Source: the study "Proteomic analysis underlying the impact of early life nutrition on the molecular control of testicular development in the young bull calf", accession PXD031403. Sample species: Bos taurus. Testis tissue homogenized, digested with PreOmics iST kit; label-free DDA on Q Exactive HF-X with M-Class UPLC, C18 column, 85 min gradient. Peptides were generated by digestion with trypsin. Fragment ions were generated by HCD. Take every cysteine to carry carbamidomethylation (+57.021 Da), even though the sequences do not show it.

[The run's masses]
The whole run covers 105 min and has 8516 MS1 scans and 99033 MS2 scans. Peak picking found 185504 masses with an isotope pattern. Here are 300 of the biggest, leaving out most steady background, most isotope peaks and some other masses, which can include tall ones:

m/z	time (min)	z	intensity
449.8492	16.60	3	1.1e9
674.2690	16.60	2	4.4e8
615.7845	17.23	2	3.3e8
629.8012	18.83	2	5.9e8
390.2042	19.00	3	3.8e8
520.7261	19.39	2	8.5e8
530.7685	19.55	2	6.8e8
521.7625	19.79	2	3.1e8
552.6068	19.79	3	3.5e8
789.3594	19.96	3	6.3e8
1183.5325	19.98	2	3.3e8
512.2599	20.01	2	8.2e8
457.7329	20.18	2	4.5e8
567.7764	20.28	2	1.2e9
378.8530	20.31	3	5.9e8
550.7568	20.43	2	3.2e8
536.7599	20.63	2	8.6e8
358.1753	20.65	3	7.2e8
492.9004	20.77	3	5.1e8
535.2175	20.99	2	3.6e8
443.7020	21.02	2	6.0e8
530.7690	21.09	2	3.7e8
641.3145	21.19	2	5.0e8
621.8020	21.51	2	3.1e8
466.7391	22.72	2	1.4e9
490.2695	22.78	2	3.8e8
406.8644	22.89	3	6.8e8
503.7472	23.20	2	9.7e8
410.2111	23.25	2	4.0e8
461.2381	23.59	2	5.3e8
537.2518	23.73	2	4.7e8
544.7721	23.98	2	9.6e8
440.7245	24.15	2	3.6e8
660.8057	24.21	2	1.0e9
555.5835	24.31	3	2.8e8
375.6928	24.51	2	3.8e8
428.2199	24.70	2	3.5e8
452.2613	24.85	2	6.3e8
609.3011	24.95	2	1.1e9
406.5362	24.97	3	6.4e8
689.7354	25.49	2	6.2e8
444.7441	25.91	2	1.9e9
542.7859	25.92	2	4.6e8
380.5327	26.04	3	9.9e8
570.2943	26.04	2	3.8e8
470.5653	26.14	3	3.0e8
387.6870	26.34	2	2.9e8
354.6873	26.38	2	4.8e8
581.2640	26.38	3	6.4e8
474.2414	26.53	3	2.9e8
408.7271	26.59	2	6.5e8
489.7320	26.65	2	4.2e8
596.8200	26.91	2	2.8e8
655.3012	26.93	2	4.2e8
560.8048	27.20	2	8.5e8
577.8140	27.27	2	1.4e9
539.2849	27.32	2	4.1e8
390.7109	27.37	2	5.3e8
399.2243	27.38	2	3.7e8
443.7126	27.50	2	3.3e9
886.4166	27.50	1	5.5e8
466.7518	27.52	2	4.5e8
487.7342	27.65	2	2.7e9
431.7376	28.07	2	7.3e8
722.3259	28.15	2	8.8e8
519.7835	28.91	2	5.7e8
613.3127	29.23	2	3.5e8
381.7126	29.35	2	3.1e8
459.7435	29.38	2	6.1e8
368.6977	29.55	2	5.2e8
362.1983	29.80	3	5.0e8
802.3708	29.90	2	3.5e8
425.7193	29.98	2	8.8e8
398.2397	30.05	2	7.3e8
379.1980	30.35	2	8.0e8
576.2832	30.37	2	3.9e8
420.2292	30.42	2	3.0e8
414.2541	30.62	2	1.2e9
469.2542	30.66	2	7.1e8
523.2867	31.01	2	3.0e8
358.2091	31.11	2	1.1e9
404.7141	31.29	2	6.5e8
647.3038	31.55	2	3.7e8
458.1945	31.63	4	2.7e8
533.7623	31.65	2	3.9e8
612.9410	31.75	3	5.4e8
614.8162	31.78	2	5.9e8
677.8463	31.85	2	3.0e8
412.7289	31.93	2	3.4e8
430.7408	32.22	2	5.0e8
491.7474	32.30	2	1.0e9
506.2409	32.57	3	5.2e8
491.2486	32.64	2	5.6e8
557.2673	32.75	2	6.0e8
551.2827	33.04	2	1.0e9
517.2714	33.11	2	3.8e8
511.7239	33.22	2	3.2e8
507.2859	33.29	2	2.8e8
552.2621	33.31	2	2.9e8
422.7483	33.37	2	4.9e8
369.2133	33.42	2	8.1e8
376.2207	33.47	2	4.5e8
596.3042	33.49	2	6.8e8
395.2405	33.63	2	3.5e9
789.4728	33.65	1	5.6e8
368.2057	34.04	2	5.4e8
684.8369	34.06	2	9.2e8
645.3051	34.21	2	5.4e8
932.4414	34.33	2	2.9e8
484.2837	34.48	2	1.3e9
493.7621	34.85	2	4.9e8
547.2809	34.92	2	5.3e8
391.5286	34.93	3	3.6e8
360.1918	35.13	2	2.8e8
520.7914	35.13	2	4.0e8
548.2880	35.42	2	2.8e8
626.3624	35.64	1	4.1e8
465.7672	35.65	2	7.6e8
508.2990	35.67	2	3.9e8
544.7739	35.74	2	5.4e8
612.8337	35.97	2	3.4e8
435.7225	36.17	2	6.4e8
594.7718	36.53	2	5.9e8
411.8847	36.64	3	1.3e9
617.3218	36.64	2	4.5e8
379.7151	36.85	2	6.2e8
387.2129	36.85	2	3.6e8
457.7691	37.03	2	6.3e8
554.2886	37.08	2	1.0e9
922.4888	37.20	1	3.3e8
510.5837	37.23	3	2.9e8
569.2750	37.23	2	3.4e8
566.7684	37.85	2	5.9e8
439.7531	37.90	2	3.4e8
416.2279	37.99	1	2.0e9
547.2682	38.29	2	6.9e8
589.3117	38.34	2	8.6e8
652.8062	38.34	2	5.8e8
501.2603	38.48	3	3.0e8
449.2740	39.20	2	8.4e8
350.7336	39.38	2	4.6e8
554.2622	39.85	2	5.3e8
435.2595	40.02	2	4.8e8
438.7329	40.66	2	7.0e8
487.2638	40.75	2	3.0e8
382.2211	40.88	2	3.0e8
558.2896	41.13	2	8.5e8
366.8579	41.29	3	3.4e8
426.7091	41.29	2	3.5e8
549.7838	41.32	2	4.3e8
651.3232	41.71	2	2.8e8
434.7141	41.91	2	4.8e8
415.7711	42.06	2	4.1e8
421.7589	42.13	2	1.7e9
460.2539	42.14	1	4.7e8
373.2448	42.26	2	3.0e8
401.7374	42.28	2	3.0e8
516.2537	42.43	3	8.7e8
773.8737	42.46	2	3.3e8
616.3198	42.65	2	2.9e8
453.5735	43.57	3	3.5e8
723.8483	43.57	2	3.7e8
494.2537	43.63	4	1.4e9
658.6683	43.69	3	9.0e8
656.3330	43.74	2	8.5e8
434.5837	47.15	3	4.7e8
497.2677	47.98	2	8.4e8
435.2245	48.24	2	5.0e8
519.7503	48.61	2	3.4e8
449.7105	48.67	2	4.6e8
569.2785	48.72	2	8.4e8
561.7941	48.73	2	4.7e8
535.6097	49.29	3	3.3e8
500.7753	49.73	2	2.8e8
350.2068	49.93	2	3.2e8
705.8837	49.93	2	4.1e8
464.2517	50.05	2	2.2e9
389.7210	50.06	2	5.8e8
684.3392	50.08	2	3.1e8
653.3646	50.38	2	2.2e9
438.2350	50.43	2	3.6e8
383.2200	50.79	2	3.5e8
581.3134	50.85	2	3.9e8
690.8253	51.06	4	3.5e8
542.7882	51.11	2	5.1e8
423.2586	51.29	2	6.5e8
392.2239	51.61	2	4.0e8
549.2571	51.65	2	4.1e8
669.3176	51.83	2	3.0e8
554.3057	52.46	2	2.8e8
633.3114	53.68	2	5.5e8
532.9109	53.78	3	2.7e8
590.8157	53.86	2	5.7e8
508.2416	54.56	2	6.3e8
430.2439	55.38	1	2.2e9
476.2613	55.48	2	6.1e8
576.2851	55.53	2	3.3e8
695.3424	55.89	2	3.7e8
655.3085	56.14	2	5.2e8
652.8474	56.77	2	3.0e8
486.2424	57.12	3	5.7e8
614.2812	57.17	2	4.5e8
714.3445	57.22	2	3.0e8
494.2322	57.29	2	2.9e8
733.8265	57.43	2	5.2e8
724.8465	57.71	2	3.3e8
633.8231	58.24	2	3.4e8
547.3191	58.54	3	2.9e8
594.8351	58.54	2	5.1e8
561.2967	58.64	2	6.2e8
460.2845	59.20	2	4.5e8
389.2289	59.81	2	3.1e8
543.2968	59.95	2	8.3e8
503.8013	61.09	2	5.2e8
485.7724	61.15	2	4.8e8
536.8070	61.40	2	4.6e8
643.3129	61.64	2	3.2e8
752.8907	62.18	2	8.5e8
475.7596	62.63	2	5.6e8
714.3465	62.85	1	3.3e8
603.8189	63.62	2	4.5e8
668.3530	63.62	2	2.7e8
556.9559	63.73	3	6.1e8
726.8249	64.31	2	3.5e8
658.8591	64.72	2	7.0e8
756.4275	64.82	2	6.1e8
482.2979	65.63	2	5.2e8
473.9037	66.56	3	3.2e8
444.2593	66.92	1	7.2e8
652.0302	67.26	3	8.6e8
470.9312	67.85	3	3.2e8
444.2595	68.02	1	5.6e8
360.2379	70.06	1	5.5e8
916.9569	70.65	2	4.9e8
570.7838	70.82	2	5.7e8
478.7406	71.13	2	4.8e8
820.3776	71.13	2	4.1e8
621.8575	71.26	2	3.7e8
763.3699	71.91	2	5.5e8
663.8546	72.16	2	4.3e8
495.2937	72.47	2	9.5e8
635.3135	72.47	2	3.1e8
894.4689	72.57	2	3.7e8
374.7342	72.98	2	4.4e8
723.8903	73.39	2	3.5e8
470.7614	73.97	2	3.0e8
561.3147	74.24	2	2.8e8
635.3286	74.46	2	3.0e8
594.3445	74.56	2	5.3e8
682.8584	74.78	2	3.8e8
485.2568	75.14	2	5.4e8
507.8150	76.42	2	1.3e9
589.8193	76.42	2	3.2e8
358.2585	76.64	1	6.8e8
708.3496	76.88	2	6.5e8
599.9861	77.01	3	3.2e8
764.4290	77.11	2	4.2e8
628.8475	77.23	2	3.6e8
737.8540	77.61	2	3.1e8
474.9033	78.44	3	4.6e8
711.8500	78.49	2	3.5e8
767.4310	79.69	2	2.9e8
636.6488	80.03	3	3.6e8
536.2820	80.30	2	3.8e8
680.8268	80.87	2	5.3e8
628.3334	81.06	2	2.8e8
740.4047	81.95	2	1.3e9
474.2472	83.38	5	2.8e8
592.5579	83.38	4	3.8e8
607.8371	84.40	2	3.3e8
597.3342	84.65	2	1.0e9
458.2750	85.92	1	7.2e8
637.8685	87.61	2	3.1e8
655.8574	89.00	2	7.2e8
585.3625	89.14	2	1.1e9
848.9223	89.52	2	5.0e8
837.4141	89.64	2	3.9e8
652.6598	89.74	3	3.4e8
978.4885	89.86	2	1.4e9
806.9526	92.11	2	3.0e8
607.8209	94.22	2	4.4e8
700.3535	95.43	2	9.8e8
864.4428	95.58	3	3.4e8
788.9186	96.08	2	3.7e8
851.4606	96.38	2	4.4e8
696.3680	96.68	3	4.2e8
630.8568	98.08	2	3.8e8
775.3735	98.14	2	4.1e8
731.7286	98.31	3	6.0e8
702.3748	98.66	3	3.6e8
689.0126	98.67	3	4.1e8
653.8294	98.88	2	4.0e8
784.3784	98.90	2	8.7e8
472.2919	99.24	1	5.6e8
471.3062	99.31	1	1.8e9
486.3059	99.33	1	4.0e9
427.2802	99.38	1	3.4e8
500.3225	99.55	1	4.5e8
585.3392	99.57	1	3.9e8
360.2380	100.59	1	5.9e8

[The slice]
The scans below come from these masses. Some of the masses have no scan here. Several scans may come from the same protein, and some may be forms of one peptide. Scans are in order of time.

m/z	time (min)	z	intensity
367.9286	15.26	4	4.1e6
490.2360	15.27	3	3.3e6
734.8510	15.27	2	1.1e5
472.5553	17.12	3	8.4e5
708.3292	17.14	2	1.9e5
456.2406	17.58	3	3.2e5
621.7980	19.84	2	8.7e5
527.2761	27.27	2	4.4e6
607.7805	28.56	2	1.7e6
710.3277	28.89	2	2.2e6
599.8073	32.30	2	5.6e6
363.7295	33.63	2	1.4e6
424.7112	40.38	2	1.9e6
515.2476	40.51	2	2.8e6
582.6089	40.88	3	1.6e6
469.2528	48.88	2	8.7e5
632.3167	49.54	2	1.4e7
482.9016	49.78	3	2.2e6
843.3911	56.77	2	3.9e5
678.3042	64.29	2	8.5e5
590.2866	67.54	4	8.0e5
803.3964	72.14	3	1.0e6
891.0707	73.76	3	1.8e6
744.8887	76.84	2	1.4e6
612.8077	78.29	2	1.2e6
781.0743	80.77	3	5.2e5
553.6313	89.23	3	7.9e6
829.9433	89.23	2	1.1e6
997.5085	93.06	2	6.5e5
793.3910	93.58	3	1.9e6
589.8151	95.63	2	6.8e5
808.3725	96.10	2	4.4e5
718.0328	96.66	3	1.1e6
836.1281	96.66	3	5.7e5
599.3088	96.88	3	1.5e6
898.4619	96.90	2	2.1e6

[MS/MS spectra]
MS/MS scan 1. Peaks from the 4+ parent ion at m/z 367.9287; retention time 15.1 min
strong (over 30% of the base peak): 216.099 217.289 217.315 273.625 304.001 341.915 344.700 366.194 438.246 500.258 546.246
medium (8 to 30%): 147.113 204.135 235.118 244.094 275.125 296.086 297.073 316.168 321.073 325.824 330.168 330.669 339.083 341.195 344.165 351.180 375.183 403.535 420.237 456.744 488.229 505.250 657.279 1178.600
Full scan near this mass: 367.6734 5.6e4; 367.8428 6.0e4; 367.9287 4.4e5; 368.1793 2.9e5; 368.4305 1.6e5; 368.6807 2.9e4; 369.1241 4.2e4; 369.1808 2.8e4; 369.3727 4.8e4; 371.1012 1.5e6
Peak labels: 147.11 -> y1 | 204.14 -> y2 | 341.20 -> y3 | 438.25 -> y4 | 344.70 -> y6^2 | 456.74 -> y8^2 | 500.26 -> y9^2 | 366.19 -> y10^3 | 244.09 -> b2 | 420.24 -> y4-H2O | 216.10 -> a2 | 546.25 -> internal-PSSHH
What it could be: {"NEEPSSHHIPHGK": "99%"}
From: Protein GOLM2 (GOLM2, A2VE10)

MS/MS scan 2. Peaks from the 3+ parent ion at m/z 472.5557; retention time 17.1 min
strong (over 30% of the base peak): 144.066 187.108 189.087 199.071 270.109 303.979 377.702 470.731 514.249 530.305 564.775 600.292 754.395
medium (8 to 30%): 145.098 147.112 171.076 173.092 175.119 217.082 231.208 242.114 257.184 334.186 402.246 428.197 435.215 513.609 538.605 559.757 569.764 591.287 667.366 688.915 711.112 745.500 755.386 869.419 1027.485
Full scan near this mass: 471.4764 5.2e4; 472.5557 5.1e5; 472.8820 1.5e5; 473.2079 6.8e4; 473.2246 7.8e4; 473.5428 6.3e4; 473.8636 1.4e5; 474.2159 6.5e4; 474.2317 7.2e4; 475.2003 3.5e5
Peak labels: 175.12 -> y1 | 402.25 -> y3 | 530.31 -> y4 | 667.37 -> y5 | 334.19 -> y5^2 | 754.40 -> y6 | 377.70 -> y6^2 | 869.42 -> y7 | 435.22 -> y7^2 | 470.73 -> y8^2 | 1027.49 -> y9 | 514.25 -> y9^2 | 564.78 -> y10^2 | 600.29 -> y11^2 | 217.08 -> b2 | 591.29 -> y11-H2O^2 | 199.07 -> b2-H2O | 270.11 -> b3-H2O | 189.09 -> a2 | 145.10 -> internal-TA-CO | 173.09 -> internal-TA
What it could be: {"DTATSADSHQNLR": "99%"}
From: N-acetylated-alpha-linked acidic dipeptidase 2 (NAALAD2, A0AAA9TAD7)

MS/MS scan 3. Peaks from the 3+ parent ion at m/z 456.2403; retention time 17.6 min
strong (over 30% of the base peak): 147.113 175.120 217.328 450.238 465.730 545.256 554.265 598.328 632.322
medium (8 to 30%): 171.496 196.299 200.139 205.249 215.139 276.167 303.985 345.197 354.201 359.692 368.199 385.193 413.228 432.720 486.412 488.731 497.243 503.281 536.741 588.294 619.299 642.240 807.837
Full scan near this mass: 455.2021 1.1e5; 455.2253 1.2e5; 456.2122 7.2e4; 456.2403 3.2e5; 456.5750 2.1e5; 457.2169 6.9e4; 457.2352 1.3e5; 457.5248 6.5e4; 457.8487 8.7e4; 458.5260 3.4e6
Peak labels: 147.11 -> y1 | 503.28 -> y4 | 632.32 -> y5 | 385.19 -> y6^2 | 413.23 -> y10^3 | 598.33 -> b5 | 368.20 -> b6^2 | 432.72 -> b7^2 | 497.24 -> b8^2 | 554.27 -> b9^2 | 359.69 -> b6-NH3^2 | 488.73 -> b8-NH3^2 | 545.26 -> b9-H2O^2 | 215.14 -> a2 | 450.24 -> precursor-H2O^3
What it could be: {"ELRAQHEENIK": "99%"}
From: Protein GOLM2 (GOLM2, A2VE10)

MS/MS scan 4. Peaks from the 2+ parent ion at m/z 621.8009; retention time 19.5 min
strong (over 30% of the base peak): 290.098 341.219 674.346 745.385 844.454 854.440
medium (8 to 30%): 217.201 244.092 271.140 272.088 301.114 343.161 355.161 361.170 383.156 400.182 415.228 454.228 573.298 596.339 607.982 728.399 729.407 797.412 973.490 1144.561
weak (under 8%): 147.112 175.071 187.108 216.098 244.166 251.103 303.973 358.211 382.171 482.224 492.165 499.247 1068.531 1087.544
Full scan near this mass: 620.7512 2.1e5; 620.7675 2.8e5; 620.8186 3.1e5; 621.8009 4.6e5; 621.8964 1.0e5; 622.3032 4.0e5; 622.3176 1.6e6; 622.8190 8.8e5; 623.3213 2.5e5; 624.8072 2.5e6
Peak labels: 147.11 -> y1 | 244.17 -> y2 | 341.22 -> y3 | 596.34 -> y6 | 797.41 -> y9 | 854.44 -> y10 | 1068.53 -> y12 | 175.07 -> b2 | 290.10 -> b3 | 272.09 -> b3-H2O | 343.16 -> internal-SPGT
What it could be: {"SSDVGGGSPGTPPK": "99%"}
From: Amyloid beta A4 precursor protein-binding family B member 1-interacting protein (APBB1IP, Q3MHM0)
Likely co-fragmented peptide: VGNEVATGTGPNK, charge 2, m/z 622.32; its peaks: 271.14 -> b3 | 358.21 -> y3 | 400.18 -> b4 | 415.23 -> y4 | 573.30 -> y6 | 674.35 -> y7 | 745.39 -> y8 | 844.45 -> y9 | 973.49 -> y10 | 1087.54 -> y11 | 1144.56 -> y12

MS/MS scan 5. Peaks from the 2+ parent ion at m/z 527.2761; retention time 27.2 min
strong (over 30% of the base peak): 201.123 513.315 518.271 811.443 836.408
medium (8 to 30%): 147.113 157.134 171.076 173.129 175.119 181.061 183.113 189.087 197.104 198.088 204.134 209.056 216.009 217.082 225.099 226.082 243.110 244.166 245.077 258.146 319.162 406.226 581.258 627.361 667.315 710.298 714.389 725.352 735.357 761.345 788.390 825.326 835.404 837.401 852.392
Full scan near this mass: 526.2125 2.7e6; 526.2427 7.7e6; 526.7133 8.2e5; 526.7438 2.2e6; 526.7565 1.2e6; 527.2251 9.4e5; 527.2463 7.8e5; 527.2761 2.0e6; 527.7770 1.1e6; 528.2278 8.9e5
Peak labels: 175.12 -> y1 | 513.32 -> y4 | 627.36 -> y5 | 714.39 -> y6 | 811.44 -> y7 | 406.23 -> y7^2 | 243.11 -> b2 | 225.10 -> b2-H2O | 226.08 -> b2-NH3 | 518.27 -> precursor-H2O^2
What it could be: {"QNPSNPLQR": "99%"}
From: Protein GOLM2 (GOLM2, A2VE10)

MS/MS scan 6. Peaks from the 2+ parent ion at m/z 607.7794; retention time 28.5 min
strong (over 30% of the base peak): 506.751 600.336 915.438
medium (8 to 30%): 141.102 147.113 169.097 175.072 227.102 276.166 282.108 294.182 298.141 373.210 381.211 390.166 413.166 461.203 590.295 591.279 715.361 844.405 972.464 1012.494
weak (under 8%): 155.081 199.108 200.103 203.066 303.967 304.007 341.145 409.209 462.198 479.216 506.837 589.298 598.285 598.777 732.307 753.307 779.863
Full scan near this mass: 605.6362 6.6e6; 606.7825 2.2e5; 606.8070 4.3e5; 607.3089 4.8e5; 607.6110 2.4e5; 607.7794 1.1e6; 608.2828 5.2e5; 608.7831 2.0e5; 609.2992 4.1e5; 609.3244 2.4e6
Peak labels: 147.11 -> y1 | 600.34 -> y5 | 715.36 -> y6 | 844.41 -> y7 | 915.44 -> y8 | 1012.49 -> y9 | 506.75 -> y9^2 | 203.07 -> b2 | 282.11 -> b3-H2O | 175.07 -> a2 | 598.78 -> precursor-H2O^2 | 141.10 -> internal-PA-CO | 169.10 -> internal-PA | 199.11 -> internal-PE-CO | 227.10 -> internal-PE | 298.14 -> internal-PAE | 341.15 -> internal-PEN | 413.17 -> internal-PAED
What it could be: {"DSPAEDPENIK": "99%"}
From: Eukaryotic translation initiation factor 4 gamma 3 (EIF4G3, A0A3Q1M1I5)

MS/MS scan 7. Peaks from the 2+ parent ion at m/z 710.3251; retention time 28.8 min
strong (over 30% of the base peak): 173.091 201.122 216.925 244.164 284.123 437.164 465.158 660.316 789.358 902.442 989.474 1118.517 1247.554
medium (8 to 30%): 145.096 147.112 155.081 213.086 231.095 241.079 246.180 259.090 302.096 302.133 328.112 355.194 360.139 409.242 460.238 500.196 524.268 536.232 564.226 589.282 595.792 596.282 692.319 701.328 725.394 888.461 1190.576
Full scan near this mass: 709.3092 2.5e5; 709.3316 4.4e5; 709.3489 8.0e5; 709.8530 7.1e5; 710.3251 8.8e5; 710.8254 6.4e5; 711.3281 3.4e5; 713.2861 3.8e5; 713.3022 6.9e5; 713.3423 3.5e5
Peak labels: 147.11 -> y1 | 244.16 -> y2 | 460.24 -> y4 | 589.28 -> y5 | 660.32 -> y6 | 789.36 -> y7 | 902.44 -> y8 | 989.47 -> y9 | 1118.52 -> y10 | 1247.55 -> y11 | 173.09 -> b2 | 302.13 -> b3 | 355.19 -> y3-H2O | 155.08 -> b2-H2O | 284.12 -> b3-H2O | 500.20 -> b5-H2O | 145.10 -> a2 | 201.12 -> internal-SL | 213.09 -> internal-TE-H2O | 231.10 -> internal-TE | 241.08 -> internal-EE-H2O | 259.09 -> internal-EE | 360.14 -> internal-TEE
What it could be: {"ATEESLEAESEPK": "99%"}
From: Eukaryotic translation initiation factor 4 gamma 3 (EIF4G3, A0A3Q1M1I5)

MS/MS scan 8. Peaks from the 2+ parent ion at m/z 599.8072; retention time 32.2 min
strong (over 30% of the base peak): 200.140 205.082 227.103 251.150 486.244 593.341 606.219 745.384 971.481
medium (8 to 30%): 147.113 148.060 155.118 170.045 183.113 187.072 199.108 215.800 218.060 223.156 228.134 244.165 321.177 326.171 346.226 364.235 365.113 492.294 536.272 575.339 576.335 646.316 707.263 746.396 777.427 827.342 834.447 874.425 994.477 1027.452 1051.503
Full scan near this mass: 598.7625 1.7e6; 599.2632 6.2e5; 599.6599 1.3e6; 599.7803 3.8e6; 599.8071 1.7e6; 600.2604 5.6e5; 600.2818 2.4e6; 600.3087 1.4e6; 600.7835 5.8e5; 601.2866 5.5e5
Peak labels: 147.11 -> y1 | 646.32 -> y7 | 745.38 -> y8 | 874.43 -> y9 | 971.48 -> y10 | 486.24 -> y10^2 | 228.13 -> b2 | 536.27 -> b5-NH3 | 200.14 -> a2 | 199.11 -> internal-PE-CO | 227.10 -> internal-PE | 326.17 -> internal-PEV
What it could be: {"NIPEVAENGAGK": "90%"}
From: Protein GOLM2 (GOLM2, A2VE10)

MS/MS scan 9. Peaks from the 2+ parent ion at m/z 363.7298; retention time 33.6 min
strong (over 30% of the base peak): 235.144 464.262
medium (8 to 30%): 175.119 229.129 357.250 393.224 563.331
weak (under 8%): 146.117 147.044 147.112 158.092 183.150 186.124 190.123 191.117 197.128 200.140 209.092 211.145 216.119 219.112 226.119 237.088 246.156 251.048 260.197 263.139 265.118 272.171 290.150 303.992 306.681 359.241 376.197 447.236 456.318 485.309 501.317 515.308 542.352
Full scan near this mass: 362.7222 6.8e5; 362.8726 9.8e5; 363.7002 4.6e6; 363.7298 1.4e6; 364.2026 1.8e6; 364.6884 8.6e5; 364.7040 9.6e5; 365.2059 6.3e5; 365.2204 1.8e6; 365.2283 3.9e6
Peak labels: 147.11 -> y1 | 260.20 -> y2 | 357.25 -> y3 | 456.32 -> y4
What it could be: {"NGVVPLK": "75%", "AAQVPLK": "10%"}
The evidence is split between these peptides.
From: N-acetylneuraminic acid phosphatase (NANP, A0AAA9RW88), if the peptide is right

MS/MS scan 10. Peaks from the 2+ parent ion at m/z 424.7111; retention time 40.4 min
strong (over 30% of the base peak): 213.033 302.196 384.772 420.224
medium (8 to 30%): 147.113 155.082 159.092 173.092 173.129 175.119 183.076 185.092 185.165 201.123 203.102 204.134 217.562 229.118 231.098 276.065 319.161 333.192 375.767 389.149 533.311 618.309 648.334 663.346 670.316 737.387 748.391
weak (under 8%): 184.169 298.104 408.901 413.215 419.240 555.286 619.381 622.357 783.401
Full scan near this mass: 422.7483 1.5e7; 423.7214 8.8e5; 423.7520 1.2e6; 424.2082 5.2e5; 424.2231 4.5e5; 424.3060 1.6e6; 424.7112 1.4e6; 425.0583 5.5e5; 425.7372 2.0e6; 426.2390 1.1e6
Peak labels: 147.11 -> y1 | 333.19 -> y2 | 420.22 -> y3 | 533.31 -> y4 | 648.33 -> y5 | 183.08 -> b2-H2O | 298.10 -> b3-H2O | 173.09 -> a2 | 159.09 -> imm. W
What it could be: {"EADLSWK": "99%"}
From: Eukaryotic translation initiation factor 4 gamma 3 (EIF4G3, A0A3Q1M1I5)
Likely co-fragmented peptide: CDLVLDAAHEK, charge 3, m/z 424.21; its peaks: 276.07 -> b2 | 389.15 -> b3 | 413.22 -> y3 | 555.29 -> y5 | 670.32 -> y6 | 783.40 -> y7

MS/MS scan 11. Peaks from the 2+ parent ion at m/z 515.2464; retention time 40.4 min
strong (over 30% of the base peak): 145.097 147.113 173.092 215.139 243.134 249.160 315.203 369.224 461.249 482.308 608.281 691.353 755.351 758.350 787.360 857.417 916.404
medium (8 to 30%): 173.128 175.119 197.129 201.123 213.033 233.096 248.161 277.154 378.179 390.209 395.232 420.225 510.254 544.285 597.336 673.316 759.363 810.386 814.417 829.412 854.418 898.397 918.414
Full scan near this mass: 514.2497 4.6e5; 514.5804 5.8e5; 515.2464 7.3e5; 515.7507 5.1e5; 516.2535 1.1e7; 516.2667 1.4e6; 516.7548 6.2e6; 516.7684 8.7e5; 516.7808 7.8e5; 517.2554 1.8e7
Peak labels: 147.11 -> y1 | 248.16 -> y2 | 395.23 -> y3 | 510.25 -> y4 | 673.32 -> y5 | 787.36 -> y6 | 916.40 -> y7 | 243.13 -> b2 | 898.40 -> y7-H2O | 215.14 -> a2
What it could be: {"LENYDFTK": "99%"}
From: EH domain containing 4 (EHD4, E1BJV0)

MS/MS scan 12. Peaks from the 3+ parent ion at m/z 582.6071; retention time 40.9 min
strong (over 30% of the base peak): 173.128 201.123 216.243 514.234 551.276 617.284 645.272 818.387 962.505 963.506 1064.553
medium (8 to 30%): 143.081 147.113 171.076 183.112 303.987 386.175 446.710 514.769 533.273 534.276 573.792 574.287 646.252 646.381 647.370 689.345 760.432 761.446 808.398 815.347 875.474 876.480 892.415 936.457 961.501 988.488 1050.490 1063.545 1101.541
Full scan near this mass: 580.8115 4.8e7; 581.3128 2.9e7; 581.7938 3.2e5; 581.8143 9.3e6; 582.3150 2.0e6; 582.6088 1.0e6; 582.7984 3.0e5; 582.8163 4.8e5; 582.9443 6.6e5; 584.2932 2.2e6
Peak labels: 147.11 -> y1 | 689.35 -> y6 | 818.39 -> y7 | 988.49 -> y9 | 1101.54 -> y10 | 551.28 -> y10^2 | 386.18 -> b4 | 514.23 -> b6 | 645.27 -> b7 | 815.35 -> b9 | 201.12 -> y2-NH3 | 617.28 -> a7
What it could be: {"RGGDAGMP(ox)GIEENDLAK": "95%"}
From: Protein GOLM2 (GOLM2, A2VE10)

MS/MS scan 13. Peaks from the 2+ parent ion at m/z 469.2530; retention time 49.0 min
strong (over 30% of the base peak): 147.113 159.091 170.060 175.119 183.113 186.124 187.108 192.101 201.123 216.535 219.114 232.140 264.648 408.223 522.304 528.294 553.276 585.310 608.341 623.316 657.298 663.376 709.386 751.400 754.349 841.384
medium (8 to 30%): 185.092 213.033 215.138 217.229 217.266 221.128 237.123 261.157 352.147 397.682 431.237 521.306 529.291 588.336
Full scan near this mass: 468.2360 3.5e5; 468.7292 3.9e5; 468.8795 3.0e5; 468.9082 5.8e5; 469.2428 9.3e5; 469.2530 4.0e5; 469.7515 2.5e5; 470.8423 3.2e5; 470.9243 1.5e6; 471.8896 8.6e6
Peak labels: 147.11 -> y1 | 261.16 -> y2 | 408.22 -> y3 | 521.31 -> y4 | 608.34 -> y5 | 709.39 -> y6 | 201.12 -> a2
What it could be: {"EVTSLFNK": "99%"}
From: Testis development related protein (TDRP, A0AAA9TVJ2)

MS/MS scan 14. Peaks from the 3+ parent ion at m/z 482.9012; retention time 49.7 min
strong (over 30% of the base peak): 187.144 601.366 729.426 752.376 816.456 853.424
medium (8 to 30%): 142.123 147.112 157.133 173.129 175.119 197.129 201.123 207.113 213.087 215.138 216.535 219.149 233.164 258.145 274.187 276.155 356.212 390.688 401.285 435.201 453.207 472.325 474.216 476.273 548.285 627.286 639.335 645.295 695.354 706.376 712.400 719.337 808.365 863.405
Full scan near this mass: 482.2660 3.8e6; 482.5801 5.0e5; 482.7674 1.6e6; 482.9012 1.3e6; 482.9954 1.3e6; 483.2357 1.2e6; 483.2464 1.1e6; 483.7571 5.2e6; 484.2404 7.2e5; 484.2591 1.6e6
Peak labels: 147.11 -> y1 | 276.16 -> y2 | 476.27 -> y4 | 639.34 -> y5 | 645.30 -> b6 | 808.37 -> b7 | 258.15 -> y2-H2O | 627.29 -> b6-H2O
What it could be: {"GSYHSLYYSIEK": "90%"}
From: Very-long-chain (3R)-3-hydroxyacyl-CoA dehydratase 2 (HACD2, Q2KIP8)

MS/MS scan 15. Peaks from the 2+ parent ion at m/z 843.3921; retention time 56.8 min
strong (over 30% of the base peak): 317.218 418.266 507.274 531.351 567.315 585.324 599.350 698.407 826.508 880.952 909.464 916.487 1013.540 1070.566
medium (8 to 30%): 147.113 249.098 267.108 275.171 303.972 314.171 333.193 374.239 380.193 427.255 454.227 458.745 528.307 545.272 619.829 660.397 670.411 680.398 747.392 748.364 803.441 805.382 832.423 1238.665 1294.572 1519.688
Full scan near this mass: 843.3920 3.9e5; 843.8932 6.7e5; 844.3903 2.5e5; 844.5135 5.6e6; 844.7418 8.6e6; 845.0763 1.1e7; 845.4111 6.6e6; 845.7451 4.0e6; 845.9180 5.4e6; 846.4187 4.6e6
Peak labels: 147.11 -> y1 | 333.19 -> y2 | 545.27 -> y4 | 267.11 -> b2 | 380.19 -> b3 | 249.10 -> b2-H2O
What it could be: {"EHIM(ox)QMLQNPDWK": "45%", "EHIMQM(ox)LQNPDWK": "45%"}
Localization is not certain.
From: Importin 5 (IPO5, A0ABI0P597)

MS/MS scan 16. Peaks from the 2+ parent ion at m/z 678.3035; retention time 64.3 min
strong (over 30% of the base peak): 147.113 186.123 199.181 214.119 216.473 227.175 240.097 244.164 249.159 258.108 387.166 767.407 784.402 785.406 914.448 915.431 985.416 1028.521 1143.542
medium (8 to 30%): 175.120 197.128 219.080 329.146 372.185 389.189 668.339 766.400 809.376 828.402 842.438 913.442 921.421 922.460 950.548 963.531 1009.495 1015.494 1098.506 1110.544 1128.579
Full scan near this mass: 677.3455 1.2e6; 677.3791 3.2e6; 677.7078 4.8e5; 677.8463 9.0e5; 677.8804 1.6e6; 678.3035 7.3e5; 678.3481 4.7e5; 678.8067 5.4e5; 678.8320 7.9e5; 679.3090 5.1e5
Peak labels: 147.11 -> y1 | 985.42 -> y8 | 1098.51 -> y9 | 258.11 -> b2 | 921.42 -> y8-CH4SO | 240.10 -> b2-H2O
What it could be: {"EQLSDMMM(ox)LNK": "35%", "EQLSDMM(ox)MLNK": "30%", "EQLSDM(ox)MMLNK": "25%"}
Localization is not certain.
From: Ras GTPase-activating-like protein IQGAP1 (IQGAP1, A0A3Q1MIB0)
Likely co-fragmented peptide: NVDLSTFYQNR, charge 2, m/z 678.83; its peaks: 175.12 -> y1 | 214.12 -> b2 | 329.15 -> b3 | 828.40 -> y6 | 915.43 -> y7 | 1028.52 -> y8 | 1143.54 -> y9

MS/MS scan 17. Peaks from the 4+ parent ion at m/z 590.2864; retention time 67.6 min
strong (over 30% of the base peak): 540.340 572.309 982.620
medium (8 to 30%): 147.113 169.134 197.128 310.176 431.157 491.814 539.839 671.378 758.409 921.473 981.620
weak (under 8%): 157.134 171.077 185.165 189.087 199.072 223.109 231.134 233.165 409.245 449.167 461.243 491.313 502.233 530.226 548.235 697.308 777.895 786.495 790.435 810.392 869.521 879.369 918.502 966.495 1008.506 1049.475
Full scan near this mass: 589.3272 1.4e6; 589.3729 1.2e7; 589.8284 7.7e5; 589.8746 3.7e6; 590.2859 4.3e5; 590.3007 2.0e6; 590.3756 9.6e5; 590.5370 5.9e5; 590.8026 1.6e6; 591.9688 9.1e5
Peak labels: 147.11 -> y1 | 879.37 -> y7 | 1049.48 -> y9 | 157.13 -> a2
What it could be: {"ALCNHEVTVTAIGIGDM(ox)FHEK": "60%"}
From: Collagen alpha-2(VI) chain (COL6A2, A0AAA9TXG2), if the peptide is right

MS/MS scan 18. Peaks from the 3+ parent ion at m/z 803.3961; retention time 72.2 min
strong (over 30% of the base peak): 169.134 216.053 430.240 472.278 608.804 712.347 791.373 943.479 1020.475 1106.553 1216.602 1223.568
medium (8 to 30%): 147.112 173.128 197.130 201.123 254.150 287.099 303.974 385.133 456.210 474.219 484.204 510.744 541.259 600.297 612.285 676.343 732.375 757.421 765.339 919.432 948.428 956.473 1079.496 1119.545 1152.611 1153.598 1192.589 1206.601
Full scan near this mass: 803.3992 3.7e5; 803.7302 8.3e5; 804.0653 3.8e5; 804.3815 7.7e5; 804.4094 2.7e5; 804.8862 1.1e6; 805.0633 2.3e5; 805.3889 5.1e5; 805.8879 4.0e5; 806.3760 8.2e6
Peak labels: 430.24 -> y4 | 676.34 -> y6 | 791.37 -> y7 | 919.43 -> y8 | 1020.48 -> y9 | 510.74 -> y9^2 | 1119.55 -> y10 | 1216.60 -> y11 | 608.80 -> y11^2 | 201.12 -> b2 | 474.22 -> b5 | 765.34 -> b7 | 1079.50 -> b10 | 1192.59 -> b11 | 956.47 -> y9-CH4SO | 600.30 -> y11-NH3^2 | 456.21 -> b5-H2O | 948.43 -> b9-NH3 | 173.13 -> a2 | 169.13 -> internal-PV-CO | 197.13 -> internal-PV | 541.26 -> internal-PVTQD
What it could be: {"LSDSAYQSINIPVTQDM(ox)VPSAR": "99%"}
From: Complement C5 (C5, F1MY85)

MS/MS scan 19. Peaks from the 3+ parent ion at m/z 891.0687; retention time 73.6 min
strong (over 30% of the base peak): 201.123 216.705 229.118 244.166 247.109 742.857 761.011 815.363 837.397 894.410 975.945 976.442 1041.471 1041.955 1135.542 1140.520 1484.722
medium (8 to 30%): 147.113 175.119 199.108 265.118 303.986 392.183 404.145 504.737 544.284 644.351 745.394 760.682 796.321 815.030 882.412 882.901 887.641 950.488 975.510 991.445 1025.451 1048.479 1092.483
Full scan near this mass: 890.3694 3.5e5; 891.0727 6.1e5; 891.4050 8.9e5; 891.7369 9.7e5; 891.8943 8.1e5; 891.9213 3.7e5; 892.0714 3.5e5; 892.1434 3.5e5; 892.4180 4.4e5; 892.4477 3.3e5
Peak labels: 175.12 -> y1 | 837.40 -> y6 | 950.49 -> y7 | 544.28 -> y8^2 | 1484.72 -> y12 | 742.86 -> y12^2 | 894.41 -> y15^2 | 975.95 -> y16^2 | 1041.47 -> y17^2 | 1140.52 -> y19^2 | 760.68 -> y19^3 | 815.03 -> y20^3 | 229.12 -> b2 | 392.18 -> b3 | 991.45 -> b17^2 | 201.12 -> a2 | 199.11 -> internal-PT | 815.36 -> y20^3 isotope | 976.44 -> y16^2 isotope
What it could be: {"VEYPTMYSTDPENGHIFNCIQR": "99%"}
From: Glutathione S-transferase 3, mitochondrial (MGST3, Q3T100)

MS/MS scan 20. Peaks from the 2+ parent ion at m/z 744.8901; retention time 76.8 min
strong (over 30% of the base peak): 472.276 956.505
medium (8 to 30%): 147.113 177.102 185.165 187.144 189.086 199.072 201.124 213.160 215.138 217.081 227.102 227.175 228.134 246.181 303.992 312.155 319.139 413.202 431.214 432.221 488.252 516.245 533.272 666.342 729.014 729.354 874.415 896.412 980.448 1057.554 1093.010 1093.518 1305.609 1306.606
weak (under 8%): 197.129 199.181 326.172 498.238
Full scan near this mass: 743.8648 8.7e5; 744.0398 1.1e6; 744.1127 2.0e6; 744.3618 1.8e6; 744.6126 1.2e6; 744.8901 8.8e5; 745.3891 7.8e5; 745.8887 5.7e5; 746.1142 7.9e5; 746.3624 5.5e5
Peak labels: 147.11 -> y1 | 956.51 -> y8 | 1057.55 -> y9 | 319.14 -> b3 | 432.22 -> b4 | 533.27 -> b5 | 516.25 -> b5-NH3 | 177.10 -> a2
What it could be: {"GFNLTPLNQDELK": "90%"}
From: p53 and DNA damage-regulated protein 1 (PDRG1, Q148L7)

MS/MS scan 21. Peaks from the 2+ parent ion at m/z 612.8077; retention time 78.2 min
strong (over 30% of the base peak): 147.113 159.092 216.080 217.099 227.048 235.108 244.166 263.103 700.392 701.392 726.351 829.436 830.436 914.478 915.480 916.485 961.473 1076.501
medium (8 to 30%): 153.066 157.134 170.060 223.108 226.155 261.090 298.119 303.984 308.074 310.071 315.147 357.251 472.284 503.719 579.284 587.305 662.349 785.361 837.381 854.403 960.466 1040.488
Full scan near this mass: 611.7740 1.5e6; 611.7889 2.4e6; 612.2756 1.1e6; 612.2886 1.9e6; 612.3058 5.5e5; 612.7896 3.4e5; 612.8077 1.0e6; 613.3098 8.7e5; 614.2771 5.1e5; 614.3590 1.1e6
Peak labels: 147.11 -> y1 | 579.28 -> y5 | 726.35 -> y6 | 854.40 -> y7 | 1040.49 -> y8 | 662.35 -> y6-CH4SO | 837.38 -> y7-NH3 | 157.13 -> a2 | 159.09 -> imm. W
What it could be: {"ALWQFN(deam)GM(ox)IK": "80%"}
From: Phospholipase A2 (PLA2G1B, P00593), if the peptide is right

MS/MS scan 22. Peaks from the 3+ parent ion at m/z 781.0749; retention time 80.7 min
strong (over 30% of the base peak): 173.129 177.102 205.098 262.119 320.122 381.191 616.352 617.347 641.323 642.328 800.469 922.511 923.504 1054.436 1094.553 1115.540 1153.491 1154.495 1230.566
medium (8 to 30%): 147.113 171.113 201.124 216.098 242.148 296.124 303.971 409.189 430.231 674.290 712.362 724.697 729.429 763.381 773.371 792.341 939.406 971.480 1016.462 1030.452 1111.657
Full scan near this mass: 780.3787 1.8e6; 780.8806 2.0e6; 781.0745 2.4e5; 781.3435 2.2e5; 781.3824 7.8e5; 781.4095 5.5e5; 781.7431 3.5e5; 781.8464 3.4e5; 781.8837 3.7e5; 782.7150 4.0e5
Peak labels: 147.11 -> y1 | 616.35 -> y5 | 729.43 -> y6 | 800.47 -> y7 | 1111.66 -> y10 | 201.12 -> b2 | 1016.46 -> b9 | 1115.54 -> b10 | 1230.57 -> b11 | 173.13 -> a2
What it could be: {"SLEERENTGVDPTLAIPMIQK": "90%"}
From: G-patch domain and KOW motifs-containing protein (GPKOW, A0A3Q1LQN8)
Likely co-fragmented peptide: DGFFGNPLAPNPADK, charge 2, m/z 780.38; its peaks: 320.12 -> b3 | 430.23 -> y4 | 641.32 -> y6 | 712.36 -> y7

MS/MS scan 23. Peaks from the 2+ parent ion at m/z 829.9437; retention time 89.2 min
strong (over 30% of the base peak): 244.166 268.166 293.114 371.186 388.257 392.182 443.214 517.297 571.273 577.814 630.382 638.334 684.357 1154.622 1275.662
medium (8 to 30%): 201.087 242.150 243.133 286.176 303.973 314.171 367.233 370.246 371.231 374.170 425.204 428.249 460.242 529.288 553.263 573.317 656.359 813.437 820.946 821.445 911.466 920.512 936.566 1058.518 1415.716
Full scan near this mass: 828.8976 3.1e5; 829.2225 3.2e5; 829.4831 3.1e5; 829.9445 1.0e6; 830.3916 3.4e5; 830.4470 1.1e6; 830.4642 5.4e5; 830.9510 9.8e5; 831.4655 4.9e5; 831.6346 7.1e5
Peak labels: 244.17 -> y2 | 920.51 -> y8 | 529.29 -> y9^2 | 1154.62 -> y10 | 577.81 -> y10^2 | 293.11 -> b2 | 392.18 -> b3 | 1415.72 -> b12 | 374.17 -> b3-H2O | 820.95 -> precursor-H2O^2 | 821.45 -> precursor-H2O^2 isotope
What it could be: {"EYVLPHFSISIEPK": "98%"}
From: Complement C5 (C5, F1MY85)

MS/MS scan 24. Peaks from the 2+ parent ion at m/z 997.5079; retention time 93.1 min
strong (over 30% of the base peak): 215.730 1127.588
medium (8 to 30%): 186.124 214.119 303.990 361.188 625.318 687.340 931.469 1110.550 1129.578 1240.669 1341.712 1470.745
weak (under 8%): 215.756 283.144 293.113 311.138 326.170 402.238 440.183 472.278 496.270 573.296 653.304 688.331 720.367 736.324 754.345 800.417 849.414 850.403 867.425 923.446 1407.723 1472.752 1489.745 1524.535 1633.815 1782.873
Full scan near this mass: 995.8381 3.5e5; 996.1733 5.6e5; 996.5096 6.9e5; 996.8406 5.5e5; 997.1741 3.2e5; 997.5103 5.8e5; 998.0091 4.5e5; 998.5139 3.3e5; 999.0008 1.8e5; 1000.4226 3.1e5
Peak labels: 402.24 -> y4 | 573.30 -> y6 | 687.34 -> y7 | 800.42 -> y8 | 931.47 -> y9 | 1127.59 -> y11 | 1240.67 -> y12 | 1341.71 -> y13 | 1470.75 -> y14 | 1633.82 -> y15 | 214.12 -> b2 | 361.19 -> b3 | 653.30 -> b5 | 754.35 -> b6 | 867.43 -> b7 | 1110.55 -> y11-NH3 | 736.32 -> b6-H2O | 849.41 -> b7-H2O | 850.40 -> b7-NH3 | 186.12 -> a2 | 283.14 -> internal-FY-CO | 293.11 -> internal-YE | 311.14 -> internal-FY | 440.18 -> internal-FYE
What it could be: {"NVFYETLPVMINGNGPTK": "99%"}
From: Procollagen-lysine,2-oxoglutarate 5-dioxygenase 2 (PLOD2, A7MB83)

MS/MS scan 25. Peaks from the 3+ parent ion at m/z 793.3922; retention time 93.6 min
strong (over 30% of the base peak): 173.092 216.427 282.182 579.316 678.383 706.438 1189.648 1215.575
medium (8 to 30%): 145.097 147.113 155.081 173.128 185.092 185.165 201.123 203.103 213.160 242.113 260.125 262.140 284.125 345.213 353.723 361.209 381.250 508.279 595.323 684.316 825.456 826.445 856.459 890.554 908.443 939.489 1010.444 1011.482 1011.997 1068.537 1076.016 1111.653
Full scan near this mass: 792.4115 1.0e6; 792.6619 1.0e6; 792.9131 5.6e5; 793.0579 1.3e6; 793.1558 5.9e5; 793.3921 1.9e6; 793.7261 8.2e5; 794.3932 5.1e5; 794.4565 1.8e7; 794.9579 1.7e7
Peak labels: no ion series assigned
What it could be: unassigned

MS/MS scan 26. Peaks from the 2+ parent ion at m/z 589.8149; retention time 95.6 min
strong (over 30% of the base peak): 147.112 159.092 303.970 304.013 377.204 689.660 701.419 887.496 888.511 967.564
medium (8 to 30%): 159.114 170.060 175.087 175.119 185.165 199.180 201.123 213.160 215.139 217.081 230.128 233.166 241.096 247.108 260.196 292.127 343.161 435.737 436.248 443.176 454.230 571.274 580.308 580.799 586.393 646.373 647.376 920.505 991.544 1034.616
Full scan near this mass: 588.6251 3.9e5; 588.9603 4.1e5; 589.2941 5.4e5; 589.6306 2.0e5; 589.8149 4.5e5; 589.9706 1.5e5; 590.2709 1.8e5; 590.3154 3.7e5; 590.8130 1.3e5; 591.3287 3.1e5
Peak labels: 147.11 -> y1 | 260.20 -> y2 | 586.39 -> y5 | 701.42 -> y6 | 887.50 -> y7 | 292.13 -> b3 | 435.74 -> y7-NH3^2 | 343.16 -> internal-DNL | 159.09 -> imm. W
What it could be: {"SGFWDNLVLK": "98%"}
From: Testis development related protein (TDRP, A0AAA9TVJ2)

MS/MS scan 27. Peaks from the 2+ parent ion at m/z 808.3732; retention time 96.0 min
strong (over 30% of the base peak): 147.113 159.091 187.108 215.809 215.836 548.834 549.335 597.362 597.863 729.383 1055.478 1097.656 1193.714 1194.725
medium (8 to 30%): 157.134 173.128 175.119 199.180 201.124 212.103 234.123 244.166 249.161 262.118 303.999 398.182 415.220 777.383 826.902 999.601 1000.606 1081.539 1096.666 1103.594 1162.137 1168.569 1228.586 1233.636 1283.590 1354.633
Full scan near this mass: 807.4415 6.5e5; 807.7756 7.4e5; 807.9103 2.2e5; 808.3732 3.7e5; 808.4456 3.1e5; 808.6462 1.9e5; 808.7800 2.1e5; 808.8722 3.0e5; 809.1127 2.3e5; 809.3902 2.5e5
Peak labels: 175.12 -> y1 | 777.38 -> y6 | 1055.48 -> y8 | 1168.57 -> y9 | 1283.59 -> y10 | 1354.63 -> y11 | 262.12 -> b2 | 234.12 -> a2 | 159.09 -> imm. W
What it could be: {"NFADIYDSWESIR": "99%"}
From: Alpha-galactosidase (GLA, E1B725)

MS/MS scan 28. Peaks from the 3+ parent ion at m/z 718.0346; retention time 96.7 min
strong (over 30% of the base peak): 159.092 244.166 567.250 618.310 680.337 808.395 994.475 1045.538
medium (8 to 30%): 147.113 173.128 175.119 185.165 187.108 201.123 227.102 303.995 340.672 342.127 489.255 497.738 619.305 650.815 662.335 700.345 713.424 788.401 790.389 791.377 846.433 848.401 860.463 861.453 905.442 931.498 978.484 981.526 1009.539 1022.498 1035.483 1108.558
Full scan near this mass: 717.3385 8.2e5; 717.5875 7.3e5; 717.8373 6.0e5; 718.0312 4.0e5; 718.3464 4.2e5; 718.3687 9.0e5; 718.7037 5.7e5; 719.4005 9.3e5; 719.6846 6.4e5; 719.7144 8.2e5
Peak labels: 147.11 -> y1 | 244.17 -> y2 | 713.42 -> y7 | 860.46 -> y8 | 931.50 -> y9 | 1045.54 -> y10 | 567.25 -> b5 | 680.34 -> b6 | 340.67 -> b6^2 | 808.40 -> b7 | 994.48 -> b8 | 497.74 -> b8^2 | 790.39 -> b7-H2O | 791.38 -> b7-NH3 | 159.09 -> imm. W
What it could be: {"HTDNVIQWLNAM(ox)GEIGLPK": "99%"}
From: Ras GTPase-activating-like protein IQGAP1 (IQGAP1, A0A3Q1MIB0)

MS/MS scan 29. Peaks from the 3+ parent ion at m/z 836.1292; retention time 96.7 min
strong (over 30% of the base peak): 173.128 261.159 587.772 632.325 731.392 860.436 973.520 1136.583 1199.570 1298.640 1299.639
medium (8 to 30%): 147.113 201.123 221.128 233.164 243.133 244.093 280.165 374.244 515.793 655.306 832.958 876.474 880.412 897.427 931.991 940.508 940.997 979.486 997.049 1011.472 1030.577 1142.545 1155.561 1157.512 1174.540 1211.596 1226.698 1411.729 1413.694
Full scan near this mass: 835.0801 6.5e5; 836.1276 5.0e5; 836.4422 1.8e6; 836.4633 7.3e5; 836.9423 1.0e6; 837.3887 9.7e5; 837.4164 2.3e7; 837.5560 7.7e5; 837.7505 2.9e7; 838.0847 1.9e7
Peak labels: 832.96 -> y16^2 | 876.47 -> y17^2 | 940.51 -> y18^2 | 997.05 -> y19^2 | 931.99 -> y18-NH3^2
What it could be: {"ALDTLIQSGPALSHLVSQTTAQVR": "60%"}
From: Nuclear receptor coactivator 5 (NCOA5, A0A3Q1M1S1), if the peptide is right
Likely co-fragmented peptide: FIIVGYVDDTQFVR, charge 2, m/z 836.44; its peaks: 261.16 -> b2 | 374.24 -> b3 | 880.41 -> y7 | 979.49 -> y8 | 1142.55 -> y9 | 1199.57 -> y10 | 1298.64 -> y11 | 1411.73 -> y12

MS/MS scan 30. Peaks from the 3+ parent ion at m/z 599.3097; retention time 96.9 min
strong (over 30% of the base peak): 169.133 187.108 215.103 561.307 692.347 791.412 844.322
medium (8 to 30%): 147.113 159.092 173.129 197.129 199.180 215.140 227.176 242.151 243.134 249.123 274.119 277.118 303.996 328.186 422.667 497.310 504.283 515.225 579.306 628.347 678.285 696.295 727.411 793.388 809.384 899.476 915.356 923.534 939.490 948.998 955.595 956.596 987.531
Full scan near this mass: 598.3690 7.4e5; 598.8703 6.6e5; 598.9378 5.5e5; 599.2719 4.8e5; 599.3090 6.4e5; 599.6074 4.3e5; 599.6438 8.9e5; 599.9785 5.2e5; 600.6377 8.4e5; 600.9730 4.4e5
Peak labels: 147.11 -> y1 | 504.28 -> y4 | 561.31 -> y5 | 692.35 -> y6 | 791.41 -> y7 | 987.53 -> y9 | 277.12 -> b2 | 696.30 -> b5 | 809.38 -> b6 | 497.31 -> y5-CH4SO | 628.35 -> y6-CH4SO | 923.53 -> y9-CH4SO | 515.23 -> b4-H2O | 678.29 -> b5-H2O | 249.12 -> a2
What it could be: {"EFQQYLPVVMGPLM(ox)K": "99%"}
From: Importin 5 (IPO5, A0ABI0P597)

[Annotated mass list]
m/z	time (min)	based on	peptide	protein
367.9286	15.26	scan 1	NEEPSSHHIPHGK	GOLM2
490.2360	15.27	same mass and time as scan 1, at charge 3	NEEPSSHHIPHGK	GOLM2
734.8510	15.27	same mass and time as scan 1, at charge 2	NEEPSSHHIPHGK	GOLM2
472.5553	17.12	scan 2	DTATSADSHQNLR	NAALAD2
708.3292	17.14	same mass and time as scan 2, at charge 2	DTATSADSHQNLR	NAALAD2
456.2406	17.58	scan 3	ELRAQHEENIK	GOLM2
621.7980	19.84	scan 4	SSDVGGGSPGTPPK	APBB1IP
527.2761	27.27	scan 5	QNPSNPLQR	GOLM2
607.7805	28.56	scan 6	DSPAEDPENIK	EIF4G3
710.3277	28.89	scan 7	ATEESLEAESEPK	EIF4G3
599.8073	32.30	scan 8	NIPEVAENGAGK	GOLM2
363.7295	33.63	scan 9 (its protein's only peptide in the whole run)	NGVVPLK (uncertain)	NANP, if the peptide is right (rests on one peptide)
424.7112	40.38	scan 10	EADLSWK	EIF4G3
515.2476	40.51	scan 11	LENYDFTK	EHD4
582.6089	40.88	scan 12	RGGDAGMP(ox)GIEENDLAK	GOLM2
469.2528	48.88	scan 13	EVTSLFNK	TDRP
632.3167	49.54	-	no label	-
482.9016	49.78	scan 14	GSYHSLYYSIEK	HACD2
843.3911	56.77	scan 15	EHIM(ox)QMLQNPDWK (site uncertain)	IPO5
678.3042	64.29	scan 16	EQLSDMMM(ox)LNK (site uncertain)	IQGAP1
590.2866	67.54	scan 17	ALCNHEVTVTAIGIGDM(ox)FHEK (uncertain)	COL6A2, if the peptide is right
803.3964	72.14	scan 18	LSDSAYQSINIPVTQDM(ox)VPSAR	Complement C5 (F1MY85)
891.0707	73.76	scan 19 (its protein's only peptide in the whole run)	VEYPTMYSTDPENGHIFNCIQR	MGST3 (rests on one peptide)
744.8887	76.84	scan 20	GFNLTPLNQDELK	PDRG1
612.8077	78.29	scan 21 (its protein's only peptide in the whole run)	ALWQFN(deam)GM(ox)IK (uncertain)	PLA2G1B, if the peptide is right (rests on one peptide)
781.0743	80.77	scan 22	SLEERENTGVDPTLAIPMIQK	GPKOW
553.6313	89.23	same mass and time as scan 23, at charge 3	EYVLPHFSISIEPK	Complement C5 (F1MY85)
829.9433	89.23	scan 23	EYVLPHFSISIEPK	Complement C5 (F1MY85)
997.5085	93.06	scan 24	NVFYETLPVMINGNGPTK	PLOD2
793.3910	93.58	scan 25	no label	-
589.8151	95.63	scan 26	SGFWDNLVLK	TDRP
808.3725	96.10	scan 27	NFADIYDSWESIR	GLA
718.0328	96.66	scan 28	HTDNVIQWLNAM(ox)GEIGLPK	IQGAP1
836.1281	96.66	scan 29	ALDTLIQSGPALSHLVSQTTAQVR (uncertain)	NCOA5, if the peptide is right
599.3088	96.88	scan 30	EFQQYLPVVMGPLM(ox)K	IPO5
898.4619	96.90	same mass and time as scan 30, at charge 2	EFQQYLPVVMGPLM(ox)K	IPO5

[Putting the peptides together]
- Scans 1, 3, 5, 8 and 12: 5 peptides of Protein GOLM2 (GOLM2, A2VE10). These scans cover residues 171-181, 216-240, 245-261 and 315-323 of its 380 residues.
- Scans 6, 7 and 10: 3 peptides of Eukaryotic translation initiation factor 4 gamma 3 (EIF4G3, A0A3Q1M1I5). These scans cover residues 829-841, 1051-1061 and 1689-1695 of its 1896 residues.
- Scans 13 and 26: 2 peptides of Testis development related protein (TDRP, A0AAA9TVJ2). These scans cover residues 197-204 and 236-245 of its 335 residues.
- Scans 15 and 30: 2 peptides of Importin 5 (IPO5, A0ABI0P597). These scans cover residues 361-373 and 618-632 of its 1097 residues.
- Scans 16 and 28: 2 peptides of Ras GTPase-activating-like protein IQGAP1 (IQGAP1, A0A3Q1MIB0). These scans cover residues 112-130 and 943-953 of its 1657 residues.
- Scans 18 and 23: 2 peptides of Complement C5 (C5, F1MY85). These scans cover residues 221-234 and 518-539 of its 1677 residues.